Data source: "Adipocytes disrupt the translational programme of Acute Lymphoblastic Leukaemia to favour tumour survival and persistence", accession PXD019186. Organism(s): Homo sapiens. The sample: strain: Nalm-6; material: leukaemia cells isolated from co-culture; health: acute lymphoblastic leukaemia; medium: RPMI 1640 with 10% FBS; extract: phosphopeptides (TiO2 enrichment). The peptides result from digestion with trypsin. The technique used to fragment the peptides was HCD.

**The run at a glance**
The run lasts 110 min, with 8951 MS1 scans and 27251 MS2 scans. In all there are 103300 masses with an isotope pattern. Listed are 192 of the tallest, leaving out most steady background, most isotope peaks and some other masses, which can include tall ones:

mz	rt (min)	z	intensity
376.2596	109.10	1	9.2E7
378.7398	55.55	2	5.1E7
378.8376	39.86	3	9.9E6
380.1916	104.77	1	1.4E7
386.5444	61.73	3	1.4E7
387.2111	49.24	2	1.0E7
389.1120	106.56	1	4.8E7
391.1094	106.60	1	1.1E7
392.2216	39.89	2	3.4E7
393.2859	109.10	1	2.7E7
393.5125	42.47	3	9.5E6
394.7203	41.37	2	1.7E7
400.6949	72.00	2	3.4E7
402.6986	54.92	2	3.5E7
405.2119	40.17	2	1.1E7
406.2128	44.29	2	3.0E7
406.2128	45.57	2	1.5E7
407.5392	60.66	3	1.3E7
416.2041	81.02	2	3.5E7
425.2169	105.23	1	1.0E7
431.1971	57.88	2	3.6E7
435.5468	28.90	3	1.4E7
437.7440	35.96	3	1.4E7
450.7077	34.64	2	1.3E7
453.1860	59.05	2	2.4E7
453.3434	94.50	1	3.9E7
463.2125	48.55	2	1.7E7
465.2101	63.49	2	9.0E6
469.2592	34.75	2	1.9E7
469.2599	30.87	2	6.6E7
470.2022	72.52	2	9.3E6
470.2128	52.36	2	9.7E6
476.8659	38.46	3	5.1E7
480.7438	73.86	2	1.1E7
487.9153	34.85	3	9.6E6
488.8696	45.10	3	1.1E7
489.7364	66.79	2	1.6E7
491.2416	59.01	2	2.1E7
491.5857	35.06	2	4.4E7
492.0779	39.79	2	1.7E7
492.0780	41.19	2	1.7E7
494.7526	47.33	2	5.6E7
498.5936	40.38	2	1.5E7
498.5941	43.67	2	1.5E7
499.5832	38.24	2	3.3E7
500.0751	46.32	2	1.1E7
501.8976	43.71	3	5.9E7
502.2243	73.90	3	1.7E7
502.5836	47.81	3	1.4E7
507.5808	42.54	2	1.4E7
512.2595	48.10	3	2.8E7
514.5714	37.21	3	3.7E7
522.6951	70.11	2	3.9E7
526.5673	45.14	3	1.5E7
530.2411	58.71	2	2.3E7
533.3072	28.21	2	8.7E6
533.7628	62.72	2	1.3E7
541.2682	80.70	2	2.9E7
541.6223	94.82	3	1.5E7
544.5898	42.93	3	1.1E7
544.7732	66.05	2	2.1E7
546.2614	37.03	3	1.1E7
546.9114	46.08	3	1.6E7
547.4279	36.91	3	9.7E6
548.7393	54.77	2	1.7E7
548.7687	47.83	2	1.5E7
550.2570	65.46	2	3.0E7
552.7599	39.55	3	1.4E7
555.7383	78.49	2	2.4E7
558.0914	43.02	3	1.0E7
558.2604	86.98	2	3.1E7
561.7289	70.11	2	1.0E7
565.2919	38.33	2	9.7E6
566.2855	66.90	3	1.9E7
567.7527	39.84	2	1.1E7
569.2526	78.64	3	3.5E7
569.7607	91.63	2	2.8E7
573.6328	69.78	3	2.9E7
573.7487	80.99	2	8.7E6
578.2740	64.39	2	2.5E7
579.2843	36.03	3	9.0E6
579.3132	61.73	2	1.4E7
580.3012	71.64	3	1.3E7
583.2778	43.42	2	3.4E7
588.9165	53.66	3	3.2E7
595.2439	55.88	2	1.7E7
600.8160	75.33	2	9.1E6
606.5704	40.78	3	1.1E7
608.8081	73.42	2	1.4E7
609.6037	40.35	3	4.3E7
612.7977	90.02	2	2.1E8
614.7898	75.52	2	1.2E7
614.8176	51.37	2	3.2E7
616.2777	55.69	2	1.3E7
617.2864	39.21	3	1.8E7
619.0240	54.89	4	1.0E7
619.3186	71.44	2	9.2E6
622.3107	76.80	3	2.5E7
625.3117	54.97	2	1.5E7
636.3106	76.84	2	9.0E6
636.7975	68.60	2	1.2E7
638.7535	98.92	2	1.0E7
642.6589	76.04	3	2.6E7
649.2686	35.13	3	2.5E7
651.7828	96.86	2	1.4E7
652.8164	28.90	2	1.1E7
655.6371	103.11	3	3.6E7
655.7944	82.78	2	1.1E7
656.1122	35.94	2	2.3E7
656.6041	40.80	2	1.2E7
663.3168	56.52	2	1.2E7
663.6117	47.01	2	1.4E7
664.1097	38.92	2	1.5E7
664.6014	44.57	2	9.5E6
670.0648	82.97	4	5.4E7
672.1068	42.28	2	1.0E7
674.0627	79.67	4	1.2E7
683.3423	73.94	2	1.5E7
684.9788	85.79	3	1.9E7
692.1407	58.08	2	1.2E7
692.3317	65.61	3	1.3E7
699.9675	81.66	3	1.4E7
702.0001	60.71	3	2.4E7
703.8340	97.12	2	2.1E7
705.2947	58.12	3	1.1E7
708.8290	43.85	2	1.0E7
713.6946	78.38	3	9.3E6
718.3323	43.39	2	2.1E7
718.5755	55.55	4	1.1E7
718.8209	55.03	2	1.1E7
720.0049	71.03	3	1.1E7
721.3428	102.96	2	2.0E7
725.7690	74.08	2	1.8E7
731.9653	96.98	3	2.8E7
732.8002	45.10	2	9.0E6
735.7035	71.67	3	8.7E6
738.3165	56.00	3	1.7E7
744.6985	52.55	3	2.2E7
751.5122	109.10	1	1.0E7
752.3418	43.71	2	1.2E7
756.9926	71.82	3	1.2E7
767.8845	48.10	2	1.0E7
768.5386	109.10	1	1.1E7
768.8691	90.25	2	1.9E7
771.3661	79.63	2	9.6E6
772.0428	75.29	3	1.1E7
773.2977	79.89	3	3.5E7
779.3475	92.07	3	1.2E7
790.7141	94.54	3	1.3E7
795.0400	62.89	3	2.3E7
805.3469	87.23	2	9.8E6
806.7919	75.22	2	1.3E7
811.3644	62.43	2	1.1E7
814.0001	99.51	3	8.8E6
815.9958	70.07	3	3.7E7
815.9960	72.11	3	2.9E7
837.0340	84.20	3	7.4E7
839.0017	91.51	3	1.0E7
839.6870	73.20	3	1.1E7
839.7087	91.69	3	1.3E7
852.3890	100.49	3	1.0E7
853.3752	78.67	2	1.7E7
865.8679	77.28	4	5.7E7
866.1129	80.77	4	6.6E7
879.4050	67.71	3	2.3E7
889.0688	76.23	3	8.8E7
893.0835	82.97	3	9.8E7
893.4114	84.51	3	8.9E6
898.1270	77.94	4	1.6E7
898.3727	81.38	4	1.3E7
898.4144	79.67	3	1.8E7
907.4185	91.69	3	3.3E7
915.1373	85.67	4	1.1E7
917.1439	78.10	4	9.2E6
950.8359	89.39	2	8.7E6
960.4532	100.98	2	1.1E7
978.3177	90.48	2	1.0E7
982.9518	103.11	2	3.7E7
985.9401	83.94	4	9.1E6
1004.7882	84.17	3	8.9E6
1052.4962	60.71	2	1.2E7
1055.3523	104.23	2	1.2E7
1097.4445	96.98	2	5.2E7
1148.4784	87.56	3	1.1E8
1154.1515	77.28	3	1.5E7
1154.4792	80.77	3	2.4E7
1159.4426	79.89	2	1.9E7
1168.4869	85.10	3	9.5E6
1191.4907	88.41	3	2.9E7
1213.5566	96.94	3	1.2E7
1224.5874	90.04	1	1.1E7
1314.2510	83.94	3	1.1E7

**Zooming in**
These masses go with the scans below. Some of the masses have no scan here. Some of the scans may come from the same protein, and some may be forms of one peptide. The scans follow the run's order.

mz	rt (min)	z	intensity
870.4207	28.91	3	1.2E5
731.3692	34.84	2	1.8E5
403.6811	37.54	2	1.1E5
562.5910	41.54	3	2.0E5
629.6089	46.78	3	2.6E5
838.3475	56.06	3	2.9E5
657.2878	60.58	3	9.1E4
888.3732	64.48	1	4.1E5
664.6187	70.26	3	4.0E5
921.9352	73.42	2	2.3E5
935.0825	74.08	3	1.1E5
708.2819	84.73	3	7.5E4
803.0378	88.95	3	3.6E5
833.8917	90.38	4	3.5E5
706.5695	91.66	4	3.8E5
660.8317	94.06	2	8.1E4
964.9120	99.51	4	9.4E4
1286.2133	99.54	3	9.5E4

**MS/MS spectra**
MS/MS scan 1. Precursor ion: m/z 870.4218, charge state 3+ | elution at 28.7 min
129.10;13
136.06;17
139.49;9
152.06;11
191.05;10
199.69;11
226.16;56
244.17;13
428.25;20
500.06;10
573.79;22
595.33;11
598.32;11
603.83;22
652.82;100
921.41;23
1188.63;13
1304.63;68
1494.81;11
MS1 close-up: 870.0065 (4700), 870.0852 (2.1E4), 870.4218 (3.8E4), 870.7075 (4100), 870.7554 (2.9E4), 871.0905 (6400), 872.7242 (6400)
Putative peptide: NRTPVWFY[Phospho]MQIAPIRNEHEK (confidence 35%)
Annotation:
y1-H2O	129.10
y10++	603.83
y10-H2O	1188.63

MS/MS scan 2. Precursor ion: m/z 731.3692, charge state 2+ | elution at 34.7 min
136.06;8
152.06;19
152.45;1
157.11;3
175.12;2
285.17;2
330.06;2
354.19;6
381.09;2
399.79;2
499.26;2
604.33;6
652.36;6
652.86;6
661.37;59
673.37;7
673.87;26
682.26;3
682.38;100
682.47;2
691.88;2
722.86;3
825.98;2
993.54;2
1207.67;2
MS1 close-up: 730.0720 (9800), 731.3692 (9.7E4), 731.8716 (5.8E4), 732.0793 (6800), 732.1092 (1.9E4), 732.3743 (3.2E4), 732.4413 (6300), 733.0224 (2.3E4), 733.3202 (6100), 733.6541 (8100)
Putative peptide: unknown

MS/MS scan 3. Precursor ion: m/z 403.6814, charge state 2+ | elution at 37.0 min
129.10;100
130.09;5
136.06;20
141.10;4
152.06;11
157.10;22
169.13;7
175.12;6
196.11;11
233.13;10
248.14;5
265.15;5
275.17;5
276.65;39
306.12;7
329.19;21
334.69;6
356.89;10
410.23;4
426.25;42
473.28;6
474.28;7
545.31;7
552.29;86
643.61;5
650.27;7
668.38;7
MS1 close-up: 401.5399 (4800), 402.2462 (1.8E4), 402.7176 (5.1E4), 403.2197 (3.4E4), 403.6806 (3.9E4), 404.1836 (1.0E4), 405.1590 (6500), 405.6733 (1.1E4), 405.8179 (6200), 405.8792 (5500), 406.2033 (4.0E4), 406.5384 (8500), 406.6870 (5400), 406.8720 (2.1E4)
Putative peptide: GVGS[Phospho]PPGR (confidence 99%)
Source protein: Histone-lysine N-methyltransferase NSD2 (NSD2, O96028)
Annotation:
a2	129.10
b2	157.10
y1	175.12
b3-H2O	196.11
y5-H3PO4++	248.14
y6-H3PO4++	276.65
y3	329.19
y4	426.25
y6-H3PO4	552.29
y6	650.27

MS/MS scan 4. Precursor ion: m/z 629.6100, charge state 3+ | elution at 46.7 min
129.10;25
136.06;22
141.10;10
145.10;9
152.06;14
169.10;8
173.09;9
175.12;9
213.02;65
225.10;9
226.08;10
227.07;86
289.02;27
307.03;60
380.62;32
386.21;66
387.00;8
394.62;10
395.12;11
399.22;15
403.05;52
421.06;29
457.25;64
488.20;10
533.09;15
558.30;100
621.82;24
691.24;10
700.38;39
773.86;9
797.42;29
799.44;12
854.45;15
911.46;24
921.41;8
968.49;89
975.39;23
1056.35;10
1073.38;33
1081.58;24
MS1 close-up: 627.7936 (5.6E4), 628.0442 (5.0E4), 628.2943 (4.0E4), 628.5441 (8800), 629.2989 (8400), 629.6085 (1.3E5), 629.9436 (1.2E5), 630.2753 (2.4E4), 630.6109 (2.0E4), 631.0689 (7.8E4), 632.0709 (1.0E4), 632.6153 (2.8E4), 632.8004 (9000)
Putative peptide: QNS[Phospho]GDSHLGGGPAATAGGPR (confidence 60%); else QNSGDS[Phospho]HLGGGPAATAGGPR (confidence 40%)
Source protein: Sex comb on midleg-like protein 4 (SCML4, Q8N228)
Annotation for the first candidate:
int(PA-CO)	141.10
int(AT-CO)	145.10
int(PA)	169.10
int(AT)	173.09
y1	175.12
b2-H2O	225.10
b2-NH3	226.08
y4	386.21
b7-H2O++	394.62
y9++	399.22
y5	457.25
y6	558.30
y8	700.38
y18-H3PO4++	773.86
y9	797.42
y10	854.45
y11	911.46
y12	968.49
b11-NH3	1073.38
y13	1081.58

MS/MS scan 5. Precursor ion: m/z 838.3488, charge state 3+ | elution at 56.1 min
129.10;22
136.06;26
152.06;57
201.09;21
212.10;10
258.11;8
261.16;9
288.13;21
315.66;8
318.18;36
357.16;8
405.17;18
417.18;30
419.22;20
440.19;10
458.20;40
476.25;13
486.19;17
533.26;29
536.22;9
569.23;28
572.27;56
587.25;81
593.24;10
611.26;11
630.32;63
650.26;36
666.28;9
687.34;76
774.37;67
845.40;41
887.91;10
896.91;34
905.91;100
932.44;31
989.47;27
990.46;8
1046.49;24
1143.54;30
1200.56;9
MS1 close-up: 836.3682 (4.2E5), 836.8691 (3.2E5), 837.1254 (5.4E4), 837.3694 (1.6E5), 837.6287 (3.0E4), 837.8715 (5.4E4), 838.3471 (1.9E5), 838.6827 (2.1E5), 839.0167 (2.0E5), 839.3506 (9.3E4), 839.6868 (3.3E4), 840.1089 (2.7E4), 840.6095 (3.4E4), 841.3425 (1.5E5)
Putative peptide: TSS[Phospho]FAEPGGGGGGGGGGPGGSASGPGGTGGGK (confidence 50%); else TS[Phospho]SFAEPGGGGGGGGGGPGGSASGPGGTGGGK (confidence 40%); else T[Phospho]SSFAEPGGGGGGGGGGPGGSASGPGGTGGGK (confidence 10%)
Source protein: Glycogen synthase kinase-3 alpha (GSK3A, P49840)
Annotation for the first candidate:
y1-H2O	129.10
int(AE)	201.09
int(PGG)	212.10
b3-H3PO4	258.11
y3	261.16
y8++	315.66
y4	318.18
b4-H3PO4	405.17
y5	419.22
y6	476.25
y7	533.26
y15++	572.27
y8	630.32
y9	687.34
y10	774.37
y11	845.40
y26-H2O++	896.91
y26++	905.91
y12	932.44
y13	989.47
y14	1046.49
y15	1143.54
y16	1200.56

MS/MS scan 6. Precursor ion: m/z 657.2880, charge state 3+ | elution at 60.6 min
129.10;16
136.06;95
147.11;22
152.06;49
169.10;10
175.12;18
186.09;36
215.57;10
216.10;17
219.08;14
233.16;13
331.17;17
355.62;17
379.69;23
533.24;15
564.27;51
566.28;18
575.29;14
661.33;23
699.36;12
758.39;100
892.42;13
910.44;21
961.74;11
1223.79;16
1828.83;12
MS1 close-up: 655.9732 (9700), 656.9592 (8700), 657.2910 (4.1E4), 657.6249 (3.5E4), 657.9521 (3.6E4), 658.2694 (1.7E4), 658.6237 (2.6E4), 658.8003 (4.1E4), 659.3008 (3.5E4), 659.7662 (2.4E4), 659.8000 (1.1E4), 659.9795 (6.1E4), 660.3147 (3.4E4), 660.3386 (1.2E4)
Putative peptide: MSQGAVANANST[Phospho]PPPYER (confidence 50%); else MSQGAVANANS[Phospho]TPPPYER (confidence 35%)
Source protein: RNA-binding protein 14 (RBM14, Q96PK6)
Annotation for the first candidate:
y1	175.12
b2	219.08
y5++	331.17
y6++	379.69
y4	564.27
y5	661.33
y6	758.39

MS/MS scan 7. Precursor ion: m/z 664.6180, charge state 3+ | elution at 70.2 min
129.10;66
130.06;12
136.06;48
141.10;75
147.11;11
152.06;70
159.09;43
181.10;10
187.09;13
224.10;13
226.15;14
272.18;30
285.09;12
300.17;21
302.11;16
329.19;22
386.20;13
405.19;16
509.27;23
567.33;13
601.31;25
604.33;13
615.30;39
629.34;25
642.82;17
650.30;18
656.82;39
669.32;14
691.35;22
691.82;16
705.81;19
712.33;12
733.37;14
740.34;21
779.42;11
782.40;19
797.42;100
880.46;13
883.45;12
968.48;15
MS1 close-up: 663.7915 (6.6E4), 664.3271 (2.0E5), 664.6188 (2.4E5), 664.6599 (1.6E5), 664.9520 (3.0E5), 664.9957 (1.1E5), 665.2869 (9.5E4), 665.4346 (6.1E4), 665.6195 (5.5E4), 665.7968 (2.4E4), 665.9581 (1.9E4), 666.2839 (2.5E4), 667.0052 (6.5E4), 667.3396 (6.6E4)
Putative peptide: IWDPT[Phospho]PSHT[Phospho]PAGAATPGR (confidence 98%)
Source protein: Splicing factor 3B subunit 1 (SF3B1, O75533)
Annotation:
Imm-W	159.09
a2	272.18
b2	300.17
y3	329.19
y11-H3PO4++	509.27
y13-H3PO4++	601.31
y7	629.34
y13++	650.30
y15-H3PO4++	740.34
y9-H2O	779.42
y9	797.42
y10-H3PO4	880.46

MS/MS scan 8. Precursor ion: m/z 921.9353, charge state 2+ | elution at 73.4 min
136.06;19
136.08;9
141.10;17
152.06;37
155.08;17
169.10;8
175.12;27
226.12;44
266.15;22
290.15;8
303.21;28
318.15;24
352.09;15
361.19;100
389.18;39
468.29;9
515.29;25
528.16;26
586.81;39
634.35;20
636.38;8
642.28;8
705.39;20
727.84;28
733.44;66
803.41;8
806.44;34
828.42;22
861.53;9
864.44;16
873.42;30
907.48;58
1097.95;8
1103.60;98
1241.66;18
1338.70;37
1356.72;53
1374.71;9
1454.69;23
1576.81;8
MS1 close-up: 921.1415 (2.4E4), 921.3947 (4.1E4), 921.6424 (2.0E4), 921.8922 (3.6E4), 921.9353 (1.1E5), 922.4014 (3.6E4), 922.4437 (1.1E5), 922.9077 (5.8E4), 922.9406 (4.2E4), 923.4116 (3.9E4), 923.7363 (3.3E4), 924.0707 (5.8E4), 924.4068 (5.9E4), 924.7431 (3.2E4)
Putative peptide: APGYPSS[Phospho]PVTTASGTTLR (confidence 95%)
Source protein: Chromodomain-helicase-DNA-binding protein 8 (CHD8, Q9HCK8)
Annotation:
Imm-Y	136.08
a2	141.10
int(PG)	155.08
b2	169.10
y1	175.12
b3	226.12
int(PGY)	318.15
int(PSS[Phospho])	352.09
a4	361.19
b4	389.18
y12-H3PO4++	586.81
y6	634.35
b7-H3PO4	642.28
y7	705.39
y14++	727.84
y8	806.44
y9	907.48
y11	1103.60
y14-H3PO4	1356.72
y14	1454.69

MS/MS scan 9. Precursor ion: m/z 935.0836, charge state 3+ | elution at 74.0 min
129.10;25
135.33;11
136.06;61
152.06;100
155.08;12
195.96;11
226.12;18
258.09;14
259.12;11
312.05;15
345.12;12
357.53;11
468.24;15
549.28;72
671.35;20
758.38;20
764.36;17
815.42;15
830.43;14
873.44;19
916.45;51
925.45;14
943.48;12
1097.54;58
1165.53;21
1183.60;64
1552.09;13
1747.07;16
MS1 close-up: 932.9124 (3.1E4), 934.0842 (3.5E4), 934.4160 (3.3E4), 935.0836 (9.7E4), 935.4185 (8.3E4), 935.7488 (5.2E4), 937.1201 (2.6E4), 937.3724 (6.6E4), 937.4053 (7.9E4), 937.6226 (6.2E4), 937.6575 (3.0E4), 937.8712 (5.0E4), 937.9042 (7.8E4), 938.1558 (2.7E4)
Putative peptide: QQSLGGSES[Phospho]PGPAPC[Carbamidomethyl]SPGLSASPASSPGR (confidence 35%); else QQS[Phospho]LGGSESPGPAPC[Carbamidomethyl]SPGLSASPASSPGR (confidence 15%); else QQSLGGS[Phospho]ESPGPAPC[Carbamidomethyl]SPGLSASPASSPGR (confidence 10%)
Source protein: FHF complex subunit HOOK-interacting protein 1B (FHIP1B, Q8N612), if the peptide is right
Annotation for the first candidate:
int(GPA)	226.12
int(PC[Carbamidomethyl]S)	345.12
y7	671.35
y8	758.38
y16++	764.36
y10	916.45
y20++	925.45
y13	1183.60

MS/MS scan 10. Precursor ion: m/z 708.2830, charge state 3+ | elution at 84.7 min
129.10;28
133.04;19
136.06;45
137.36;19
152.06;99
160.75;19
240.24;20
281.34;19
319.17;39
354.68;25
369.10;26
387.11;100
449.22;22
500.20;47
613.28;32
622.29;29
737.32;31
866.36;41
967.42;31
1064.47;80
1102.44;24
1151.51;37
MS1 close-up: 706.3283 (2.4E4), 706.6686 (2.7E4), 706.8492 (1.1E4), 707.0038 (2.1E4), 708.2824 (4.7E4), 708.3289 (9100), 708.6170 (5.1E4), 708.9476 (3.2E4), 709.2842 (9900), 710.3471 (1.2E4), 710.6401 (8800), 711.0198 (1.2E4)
Putative peptide: S[Phospho]DSDLLTC[Carbamidomethyl]SPTEDATMGSR (confidence 60%); else SDS[Phospho]DLLTC[Carbamidomethyl]SPTEDATMGSR (confidence 35%)
Source protein: Ankyrin repeat and SAM domain-containing protein 1A (ANKS1A, Q92625)
Annotation for the first candidate:
Imm-C(cam)	133.04
y3	319.17
b4-H3PO4	387.11
b5-H3PO4	500.20
b6-H3PO4	613.28
y6	622.29
y7	737.32
y8	866.36
y9	967.42
y10	1064.47
y11	1151.51

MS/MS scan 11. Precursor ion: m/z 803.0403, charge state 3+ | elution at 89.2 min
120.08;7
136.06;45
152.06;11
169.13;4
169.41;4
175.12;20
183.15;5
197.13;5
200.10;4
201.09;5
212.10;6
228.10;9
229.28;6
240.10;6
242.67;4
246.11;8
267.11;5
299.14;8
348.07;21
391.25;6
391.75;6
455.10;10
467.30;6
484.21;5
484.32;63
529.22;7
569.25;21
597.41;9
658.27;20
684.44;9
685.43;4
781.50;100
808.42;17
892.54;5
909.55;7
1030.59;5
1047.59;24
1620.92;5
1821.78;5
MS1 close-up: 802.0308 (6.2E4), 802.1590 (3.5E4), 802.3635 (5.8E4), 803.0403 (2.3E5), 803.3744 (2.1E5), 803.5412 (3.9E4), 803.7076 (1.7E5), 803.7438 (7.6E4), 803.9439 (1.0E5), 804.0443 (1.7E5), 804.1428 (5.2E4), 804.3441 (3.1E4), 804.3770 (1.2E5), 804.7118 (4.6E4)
Putative peptide: SGTAETEPVEQDS[Phospho]SQPSLPLVR (confidence 40%); else SGTAETEPVEQDSS[Phospho]QPSLPLVR (confidence 25%); else SGTAET[Phospho]EPVEQDSSQPSLPLVR (confidence 20%)
Source protein: TP53-binding protein 1 (TP53BP1, Q12888)
Annotation for the first candidate:
int(PV-CO)	169.13
y1	175.12
int(PV)	197.13
int(AE)	201.09
b3-H2O	228.10
y4++	242.67
b3	246.11
b4-H2O	299.14
y7++	391.25
y4-NH3	467.30
y4	484.32
b6-H2O	529.22
int(PVEQD)	569.25
y5	597.41
b7-H2O	658.27
y6	684.44
y7	781.50
y8	909.55

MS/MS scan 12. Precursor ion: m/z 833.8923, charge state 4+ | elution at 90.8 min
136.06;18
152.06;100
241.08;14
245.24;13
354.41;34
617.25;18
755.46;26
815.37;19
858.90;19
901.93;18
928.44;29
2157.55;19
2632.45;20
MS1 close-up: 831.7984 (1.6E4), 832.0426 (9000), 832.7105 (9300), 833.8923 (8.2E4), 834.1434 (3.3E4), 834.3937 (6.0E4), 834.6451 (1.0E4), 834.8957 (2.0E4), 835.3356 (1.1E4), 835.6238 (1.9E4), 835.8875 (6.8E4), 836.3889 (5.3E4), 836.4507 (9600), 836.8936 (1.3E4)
Putative peptide: SREEDPTLTEEEISAMY[Phospho]SSVNKPGQLVNK with an M+1 precursor (confidence 25%); else SREEDPTLTEEEISAMYS[Phospho]SVNKPGQLVNK with an M+1 precursor (confidence 10%); else SREEDPTLTEEEISAMYSS[Phospho]VNKPGQLVNK with an M+1 precursor (confidence 10%); else SREEDPTLTEEEIS[Phospho]AMYSSVNKPGQLVNK with an M+1 precursor (confidence 10%)
Source protein: Phosphoprotein associated with glycosphingolipid-enriched microdomains 1 (PAG1, Q9NWQ8), if the peptide is right
Annotation for the first candidate:
b5	617.25
b7	815.37
y16++	901.93
b8	928.44

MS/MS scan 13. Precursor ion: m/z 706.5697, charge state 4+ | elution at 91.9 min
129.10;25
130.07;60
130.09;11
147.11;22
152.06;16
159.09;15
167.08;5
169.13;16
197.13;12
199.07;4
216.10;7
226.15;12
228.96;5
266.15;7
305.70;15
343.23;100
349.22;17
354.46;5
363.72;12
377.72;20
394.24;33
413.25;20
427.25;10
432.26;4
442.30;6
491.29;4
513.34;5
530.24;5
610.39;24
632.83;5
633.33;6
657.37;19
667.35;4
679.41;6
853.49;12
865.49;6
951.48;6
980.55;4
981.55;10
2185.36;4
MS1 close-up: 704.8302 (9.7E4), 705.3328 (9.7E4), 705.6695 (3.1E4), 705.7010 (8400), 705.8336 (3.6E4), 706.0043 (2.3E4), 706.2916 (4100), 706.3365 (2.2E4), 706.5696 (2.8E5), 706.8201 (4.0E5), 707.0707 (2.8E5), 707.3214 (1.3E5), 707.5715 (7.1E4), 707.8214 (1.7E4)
Putative peptide: GLKTLPSQS[Phospho]EMMAEIS[Phospho]KAQEEIDK (confidence 30%); else GLKTLPS[Phospho]QSEMMAEIS[Phospho]KAQEEIDK (confidence 20%); else GLKTLPS[Phospho]QS[Phospho]EMMAEISKAQEEIDK (confidence 5%)
Source protein: Flavin-containing monooxygenase 5 (FMO5, P49326), if the peptide is right
Annotation for the first candidate:
y1-H2O	129.10
y1-NH3	130.09
y1	147.11
b6++	305.70
int(LKT)	343.23
b7++	349.22
b8++	413.25
b5	513.34
b6	610.39
b7-H2O	679.41

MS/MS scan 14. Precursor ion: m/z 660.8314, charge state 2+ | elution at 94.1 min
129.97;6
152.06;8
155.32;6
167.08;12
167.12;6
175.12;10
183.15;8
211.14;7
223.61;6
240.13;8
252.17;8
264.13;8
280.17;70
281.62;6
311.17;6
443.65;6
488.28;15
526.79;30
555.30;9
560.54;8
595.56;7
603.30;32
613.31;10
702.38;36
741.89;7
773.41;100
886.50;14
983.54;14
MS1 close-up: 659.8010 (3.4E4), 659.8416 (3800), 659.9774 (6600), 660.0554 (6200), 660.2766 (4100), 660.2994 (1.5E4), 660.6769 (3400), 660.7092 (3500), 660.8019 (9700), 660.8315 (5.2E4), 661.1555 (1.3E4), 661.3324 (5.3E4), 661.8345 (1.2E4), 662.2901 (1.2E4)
Putative peptide: LGS[Phospho]PLAVDEALR (confidence 99%)
Source protein: [F-actin]-monooxygenase MICAL3 (MICAL3, Q7RTP6)
Annotation:
y1	175.12
int(PL-CO)	183.15
int(PL)	211.14
b3-H3PO4	240.13
y4	488.28
y10-H3PO4++	526.79
y11-H3PO4++	555.30
y5	603.30
y6	702.38
y7	773.41
y8	886.50
y9	983.54

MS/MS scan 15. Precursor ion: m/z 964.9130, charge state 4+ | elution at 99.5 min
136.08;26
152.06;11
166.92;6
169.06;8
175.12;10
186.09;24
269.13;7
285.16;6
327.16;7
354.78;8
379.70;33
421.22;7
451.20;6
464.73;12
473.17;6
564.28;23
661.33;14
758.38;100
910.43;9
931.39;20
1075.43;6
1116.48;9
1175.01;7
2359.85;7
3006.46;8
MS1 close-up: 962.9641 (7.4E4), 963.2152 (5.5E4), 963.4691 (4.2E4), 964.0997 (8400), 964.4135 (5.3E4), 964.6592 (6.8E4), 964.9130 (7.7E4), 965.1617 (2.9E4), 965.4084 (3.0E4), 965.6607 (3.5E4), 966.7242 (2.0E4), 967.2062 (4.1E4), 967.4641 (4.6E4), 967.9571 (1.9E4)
Putative peptide: GQPGNAYDGAGQPS[Phospho]AAYLSMSQGAVANANST[Phospho]PPPYER with an M+2 precursor (confidence 20%); else GQPGNAYDGAGQPSAAYLS[Phospho]MSQGAVANANST[Phospho]PPPYER with an M+2 precursor (confidence 20%); else GQPGNAYDGAGQPSAAYLSMS[Phospho]QGAVANANST[Phospho]PPPYER with an M+2 precursor (confidence 20%); else GQPGNAYDGAGQPSAAY[Phospho]LSMSQGAVANANST[Phospho]PPPYER with an M+2 precursor (confidence 15%)
Source protein: RNA-binding protein 14 (RBM14, Q96PK6), if the peptide is right
Annotation for the first candidate:
Imm-Y	136.08
b2-NH3	169.06
y1	175.12
b2	186.09
int(PGN)	269.13
int(VAN)	285.16
y6++	379.70
y7-H3PO4++	421.22
y8-H3PO4++	464.73
y4	564.28
y5	661.33
y6	758.38
b10	931.39
b12	1116.48

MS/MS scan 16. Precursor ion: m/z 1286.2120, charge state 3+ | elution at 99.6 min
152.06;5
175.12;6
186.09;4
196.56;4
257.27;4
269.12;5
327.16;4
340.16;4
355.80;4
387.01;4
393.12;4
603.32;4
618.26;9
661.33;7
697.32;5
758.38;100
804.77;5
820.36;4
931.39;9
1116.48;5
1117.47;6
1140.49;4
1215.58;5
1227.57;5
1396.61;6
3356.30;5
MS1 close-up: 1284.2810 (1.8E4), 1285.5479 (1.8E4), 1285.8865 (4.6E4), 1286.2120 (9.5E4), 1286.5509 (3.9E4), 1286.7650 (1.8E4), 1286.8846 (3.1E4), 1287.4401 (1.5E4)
Putative peptide: GQPGNAYDGAGQPS[Phospho]AAYLSMSQGAVANANST[Phospho]PPPYER with an M+2 precursor (confidence 15%); else GQPGNAYDGAGQPSAAYLSMS[Phospho]QGAVANANST[Phospho]PPPYER with an M+2 precursor (confidence 15%); else GQPGNAYDGAGQPSAAYLS[Phospho]MSQGAVANANST[Phospho]PPPYER with an M+2 precursor (confidence 15%); else GQPGNAYDGAGQPSAAY[Phospho]LSMSQGAVANANST[Phospho]PPPYER with an M+2 precursor (confidence 15%)
Source protein: RNA-binding protein 14 (RBM14, Q96PK6), if the peptide is right
Annotation for the first candidate:
y1	175.12
b2	186.09
int(PGN)	269.12
b4	340.16
int(QPS[Phospho])	393.12
int(PGNAYD)	618.26
y5	661.33
y6	758.38
b10	931.39
b12	1116.48
b12 iso1	1117.47
y9	1140.49
y11-H3PO4	1227.57
y12	1396.61

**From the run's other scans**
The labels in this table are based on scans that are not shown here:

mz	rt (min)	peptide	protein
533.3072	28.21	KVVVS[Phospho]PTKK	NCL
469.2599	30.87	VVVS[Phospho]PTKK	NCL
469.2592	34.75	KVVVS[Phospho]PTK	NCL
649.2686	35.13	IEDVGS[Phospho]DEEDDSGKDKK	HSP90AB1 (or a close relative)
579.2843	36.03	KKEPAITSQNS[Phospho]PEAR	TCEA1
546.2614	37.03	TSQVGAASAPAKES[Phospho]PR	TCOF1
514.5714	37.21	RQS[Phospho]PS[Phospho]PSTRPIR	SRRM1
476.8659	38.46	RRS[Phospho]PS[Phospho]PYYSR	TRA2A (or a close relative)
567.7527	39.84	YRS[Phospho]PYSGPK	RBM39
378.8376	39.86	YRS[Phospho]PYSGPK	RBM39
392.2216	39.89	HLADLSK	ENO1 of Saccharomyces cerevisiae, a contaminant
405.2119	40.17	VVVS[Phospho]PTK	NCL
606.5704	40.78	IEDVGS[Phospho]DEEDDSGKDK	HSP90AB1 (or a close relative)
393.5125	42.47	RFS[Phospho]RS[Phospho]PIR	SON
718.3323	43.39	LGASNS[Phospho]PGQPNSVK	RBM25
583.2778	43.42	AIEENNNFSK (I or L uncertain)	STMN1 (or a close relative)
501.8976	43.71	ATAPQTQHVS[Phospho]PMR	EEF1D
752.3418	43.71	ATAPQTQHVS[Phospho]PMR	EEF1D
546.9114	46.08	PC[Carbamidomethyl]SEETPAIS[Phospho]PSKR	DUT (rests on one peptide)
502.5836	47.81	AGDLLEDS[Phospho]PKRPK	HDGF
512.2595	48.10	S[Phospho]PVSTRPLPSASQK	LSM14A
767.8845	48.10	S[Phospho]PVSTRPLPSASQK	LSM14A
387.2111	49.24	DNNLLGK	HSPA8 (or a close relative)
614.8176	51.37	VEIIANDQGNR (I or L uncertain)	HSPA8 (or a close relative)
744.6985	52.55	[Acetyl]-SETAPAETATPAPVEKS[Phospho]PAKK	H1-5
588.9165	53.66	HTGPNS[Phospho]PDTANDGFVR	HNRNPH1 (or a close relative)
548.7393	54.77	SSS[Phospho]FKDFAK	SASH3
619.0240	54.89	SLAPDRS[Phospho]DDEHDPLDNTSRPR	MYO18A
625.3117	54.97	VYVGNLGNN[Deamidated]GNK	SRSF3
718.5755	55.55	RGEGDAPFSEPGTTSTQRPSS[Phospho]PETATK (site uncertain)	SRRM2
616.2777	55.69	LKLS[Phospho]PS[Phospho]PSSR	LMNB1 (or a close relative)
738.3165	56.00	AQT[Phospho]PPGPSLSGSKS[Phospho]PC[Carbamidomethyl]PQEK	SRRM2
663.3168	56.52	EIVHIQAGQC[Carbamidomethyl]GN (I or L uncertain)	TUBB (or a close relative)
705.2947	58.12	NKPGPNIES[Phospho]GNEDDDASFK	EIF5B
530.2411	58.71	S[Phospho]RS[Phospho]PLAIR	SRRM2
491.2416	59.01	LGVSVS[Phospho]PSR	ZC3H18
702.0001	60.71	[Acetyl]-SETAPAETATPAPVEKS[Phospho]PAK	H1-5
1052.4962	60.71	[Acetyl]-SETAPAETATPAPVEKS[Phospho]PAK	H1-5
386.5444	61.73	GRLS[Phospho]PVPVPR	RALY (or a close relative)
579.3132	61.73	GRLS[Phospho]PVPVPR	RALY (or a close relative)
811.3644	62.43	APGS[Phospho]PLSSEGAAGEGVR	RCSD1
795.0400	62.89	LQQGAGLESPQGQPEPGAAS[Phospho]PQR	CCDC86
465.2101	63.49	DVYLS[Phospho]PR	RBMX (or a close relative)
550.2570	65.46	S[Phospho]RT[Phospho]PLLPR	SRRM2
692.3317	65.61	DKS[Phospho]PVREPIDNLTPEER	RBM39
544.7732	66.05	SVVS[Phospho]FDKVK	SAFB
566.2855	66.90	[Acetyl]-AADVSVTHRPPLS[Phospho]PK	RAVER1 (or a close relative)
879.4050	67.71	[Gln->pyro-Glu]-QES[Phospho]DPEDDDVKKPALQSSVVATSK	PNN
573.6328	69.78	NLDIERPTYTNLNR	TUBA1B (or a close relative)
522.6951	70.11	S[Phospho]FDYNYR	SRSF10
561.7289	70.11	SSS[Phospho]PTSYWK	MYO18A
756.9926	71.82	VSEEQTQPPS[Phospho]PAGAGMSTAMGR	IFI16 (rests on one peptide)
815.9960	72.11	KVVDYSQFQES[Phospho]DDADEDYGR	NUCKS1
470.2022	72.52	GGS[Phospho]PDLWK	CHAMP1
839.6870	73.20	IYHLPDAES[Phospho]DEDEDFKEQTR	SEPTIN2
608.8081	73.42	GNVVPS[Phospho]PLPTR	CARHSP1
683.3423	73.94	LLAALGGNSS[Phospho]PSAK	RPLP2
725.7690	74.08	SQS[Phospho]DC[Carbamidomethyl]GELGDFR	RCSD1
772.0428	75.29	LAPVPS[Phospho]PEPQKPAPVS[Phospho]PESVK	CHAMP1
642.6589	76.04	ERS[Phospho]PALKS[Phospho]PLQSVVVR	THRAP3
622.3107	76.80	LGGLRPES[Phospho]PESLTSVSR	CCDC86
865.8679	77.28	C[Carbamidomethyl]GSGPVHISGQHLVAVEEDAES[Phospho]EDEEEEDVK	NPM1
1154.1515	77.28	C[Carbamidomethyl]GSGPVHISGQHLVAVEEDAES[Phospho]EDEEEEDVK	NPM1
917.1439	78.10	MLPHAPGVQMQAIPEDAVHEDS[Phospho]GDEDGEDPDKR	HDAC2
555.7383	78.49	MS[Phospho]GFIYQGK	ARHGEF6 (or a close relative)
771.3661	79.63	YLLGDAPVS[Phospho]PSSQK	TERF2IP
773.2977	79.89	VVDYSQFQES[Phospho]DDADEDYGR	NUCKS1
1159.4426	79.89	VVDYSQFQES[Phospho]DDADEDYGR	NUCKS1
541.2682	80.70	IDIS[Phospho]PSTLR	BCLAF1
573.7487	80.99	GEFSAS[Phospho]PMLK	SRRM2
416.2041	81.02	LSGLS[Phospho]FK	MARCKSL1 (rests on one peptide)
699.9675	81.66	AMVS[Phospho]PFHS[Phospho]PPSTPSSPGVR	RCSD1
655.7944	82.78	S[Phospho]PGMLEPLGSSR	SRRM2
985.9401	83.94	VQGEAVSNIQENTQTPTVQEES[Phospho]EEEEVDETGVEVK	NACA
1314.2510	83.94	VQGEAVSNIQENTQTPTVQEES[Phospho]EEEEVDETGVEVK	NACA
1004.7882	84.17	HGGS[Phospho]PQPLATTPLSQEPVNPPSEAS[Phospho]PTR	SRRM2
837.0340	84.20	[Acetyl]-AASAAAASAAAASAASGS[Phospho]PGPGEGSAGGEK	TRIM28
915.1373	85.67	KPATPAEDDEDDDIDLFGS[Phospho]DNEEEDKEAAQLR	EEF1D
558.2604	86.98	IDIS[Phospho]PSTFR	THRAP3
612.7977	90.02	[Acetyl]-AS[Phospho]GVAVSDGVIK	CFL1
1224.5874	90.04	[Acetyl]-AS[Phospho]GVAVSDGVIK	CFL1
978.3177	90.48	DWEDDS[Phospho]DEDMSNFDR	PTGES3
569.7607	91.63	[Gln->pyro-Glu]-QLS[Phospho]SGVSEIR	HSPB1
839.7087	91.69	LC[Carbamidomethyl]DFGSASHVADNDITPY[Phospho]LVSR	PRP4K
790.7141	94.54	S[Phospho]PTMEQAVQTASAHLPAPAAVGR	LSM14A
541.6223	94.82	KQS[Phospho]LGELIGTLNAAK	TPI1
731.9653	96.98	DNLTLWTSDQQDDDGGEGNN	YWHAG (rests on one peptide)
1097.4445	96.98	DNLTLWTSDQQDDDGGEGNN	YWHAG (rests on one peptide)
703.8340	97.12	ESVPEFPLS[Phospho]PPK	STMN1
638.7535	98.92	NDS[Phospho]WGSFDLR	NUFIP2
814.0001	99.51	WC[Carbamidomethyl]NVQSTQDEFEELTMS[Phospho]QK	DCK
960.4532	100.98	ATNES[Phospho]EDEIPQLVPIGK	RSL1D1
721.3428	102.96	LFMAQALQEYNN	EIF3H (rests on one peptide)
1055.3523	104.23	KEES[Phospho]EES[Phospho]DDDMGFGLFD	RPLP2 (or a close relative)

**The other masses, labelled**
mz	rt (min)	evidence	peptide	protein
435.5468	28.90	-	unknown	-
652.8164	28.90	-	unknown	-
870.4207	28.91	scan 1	NRTPVWFY[Phospho]MQIAPIRNEHEK (only a guess)	-
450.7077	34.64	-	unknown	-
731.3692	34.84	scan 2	unknown	-
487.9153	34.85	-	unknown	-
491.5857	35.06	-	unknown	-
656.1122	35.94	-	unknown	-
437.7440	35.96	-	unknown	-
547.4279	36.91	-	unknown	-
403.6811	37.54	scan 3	GVGS[Phospho]PPGR	NSD2
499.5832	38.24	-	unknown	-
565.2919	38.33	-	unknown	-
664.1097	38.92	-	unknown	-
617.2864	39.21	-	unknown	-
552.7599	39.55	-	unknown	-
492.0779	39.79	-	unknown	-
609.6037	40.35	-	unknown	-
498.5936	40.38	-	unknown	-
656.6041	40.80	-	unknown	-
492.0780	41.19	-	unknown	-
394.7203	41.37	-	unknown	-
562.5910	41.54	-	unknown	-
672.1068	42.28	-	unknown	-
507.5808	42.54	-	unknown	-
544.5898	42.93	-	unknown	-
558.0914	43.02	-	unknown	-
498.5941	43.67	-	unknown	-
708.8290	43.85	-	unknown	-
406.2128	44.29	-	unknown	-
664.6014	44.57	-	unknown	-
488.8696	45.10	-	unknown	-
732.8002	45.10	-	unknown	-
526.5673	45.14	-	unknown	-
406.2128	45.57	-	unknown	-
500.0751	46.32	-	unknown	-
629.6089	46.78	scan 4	QNS[Phospho]GDSHLGGGPAATAGGPR (site uncertain)	SCML4
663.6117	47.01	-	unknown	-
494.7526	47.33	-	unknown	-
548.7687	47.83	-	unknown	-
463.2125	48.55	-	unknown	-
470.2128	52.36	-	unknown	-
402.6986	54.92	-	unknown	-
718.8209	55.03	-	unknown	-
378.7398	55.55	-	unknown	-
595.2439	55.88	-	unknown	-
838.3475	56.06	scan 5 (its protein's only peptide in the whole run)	TSS[Phospho]FAEPGGGGGGGGGGPGGSASGPGGTGGGK (site uncertain)	GSK3A (rests on one peptide)
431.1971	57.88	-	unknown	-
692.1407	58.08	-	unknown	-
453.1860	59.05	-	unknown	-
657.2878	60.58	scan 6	MSQGAVANANST[Phospho]PPPYER (site uncertain)	RBM14
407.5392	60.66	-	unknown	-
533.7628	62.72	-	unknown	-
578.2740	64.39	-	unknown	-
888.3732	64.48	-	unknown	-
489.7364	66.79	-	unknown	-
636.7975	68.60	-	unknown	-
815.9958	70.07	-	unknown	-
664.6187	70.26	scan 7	IWDPT[Phospho]PSHT[Phospho]PAGAATPGR	SF3B1
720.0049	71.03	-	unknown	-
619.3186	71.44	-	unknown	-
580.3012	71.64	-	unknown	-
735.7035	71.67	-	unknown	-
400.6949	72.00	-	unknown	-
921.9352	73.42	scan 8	APGYPSS[Phospho]PVTTASGTTLR	CHD8
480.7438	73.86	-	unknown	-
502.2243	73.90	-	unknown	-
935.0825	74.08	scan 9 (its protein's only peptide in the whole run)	QQSLGGSES[Phospho]PGPAPC[Carbamidomethyl]SPGLSASPASSPGR (only a guess)	FHIP1B, if the peptide is right (rests on one peptide)
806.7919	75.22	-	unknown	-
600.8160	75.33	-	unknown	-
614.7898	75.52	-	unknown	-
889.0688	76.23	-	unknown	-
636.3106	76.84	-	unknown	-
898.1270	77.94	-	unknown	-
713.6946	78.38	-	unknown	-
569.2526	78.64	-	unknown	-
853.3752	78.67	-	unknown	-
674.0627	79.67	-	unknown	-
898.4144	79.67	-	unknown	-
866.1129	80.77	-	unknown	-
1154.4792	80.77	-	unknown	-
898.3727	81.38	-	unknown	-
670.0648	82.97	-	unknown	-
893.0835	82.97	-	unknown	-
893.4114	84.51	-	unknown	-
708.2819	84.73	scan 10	S[Phospho]DSDLLTC[Carbamidomethyl]SPTEDATMGSR (site uncertain)	ANKS1A
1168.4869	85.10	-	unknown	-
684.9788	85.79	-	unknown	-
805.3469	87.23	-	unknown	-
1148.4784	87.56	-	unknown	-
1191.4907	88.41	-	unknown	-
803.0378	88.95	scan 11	SGTAETEPVEQDS[Phospho]SQPSLPLVR (site uncertain)	TP53BP1
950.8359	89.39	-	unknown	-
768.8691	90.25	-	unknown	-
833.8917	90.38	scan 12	SREEDPTLTEEEISAMY[Phospho]SSVNKPGQLVNK with an M+1 precursor (only a guess)	PAG1, if the peptide is right
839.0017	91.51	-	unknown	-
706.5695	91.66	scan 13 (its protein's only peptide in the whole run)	GLKTLPSQS[Phospho]EMMAEIS[Phospho]KAQEEIDK (only a guess)	FMO5, if the peptide is right (rests on one peptide)
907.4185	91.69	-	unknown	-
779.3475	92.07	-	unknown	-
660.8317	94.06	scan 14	LGS[Phospho]PLAVDEALR	MICAL3
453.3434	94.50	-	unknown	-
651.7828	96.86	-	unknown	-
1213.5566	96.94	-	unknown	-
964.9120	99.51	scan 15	GQPGNAYDGAGQPS[Phospho]AAYLSMSQGAVANANST[Phospho]PPPYER with an M+2 precursor (only a guess)	RBM14, if the peptide is right
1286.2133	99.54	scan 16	GQPGNAYDGAGQPS[Phospho]AAYLSMSQGAVANANST[Phospho]PPPYER with an M+2 precursor (only a guess)	RBM14, if the peptide is right
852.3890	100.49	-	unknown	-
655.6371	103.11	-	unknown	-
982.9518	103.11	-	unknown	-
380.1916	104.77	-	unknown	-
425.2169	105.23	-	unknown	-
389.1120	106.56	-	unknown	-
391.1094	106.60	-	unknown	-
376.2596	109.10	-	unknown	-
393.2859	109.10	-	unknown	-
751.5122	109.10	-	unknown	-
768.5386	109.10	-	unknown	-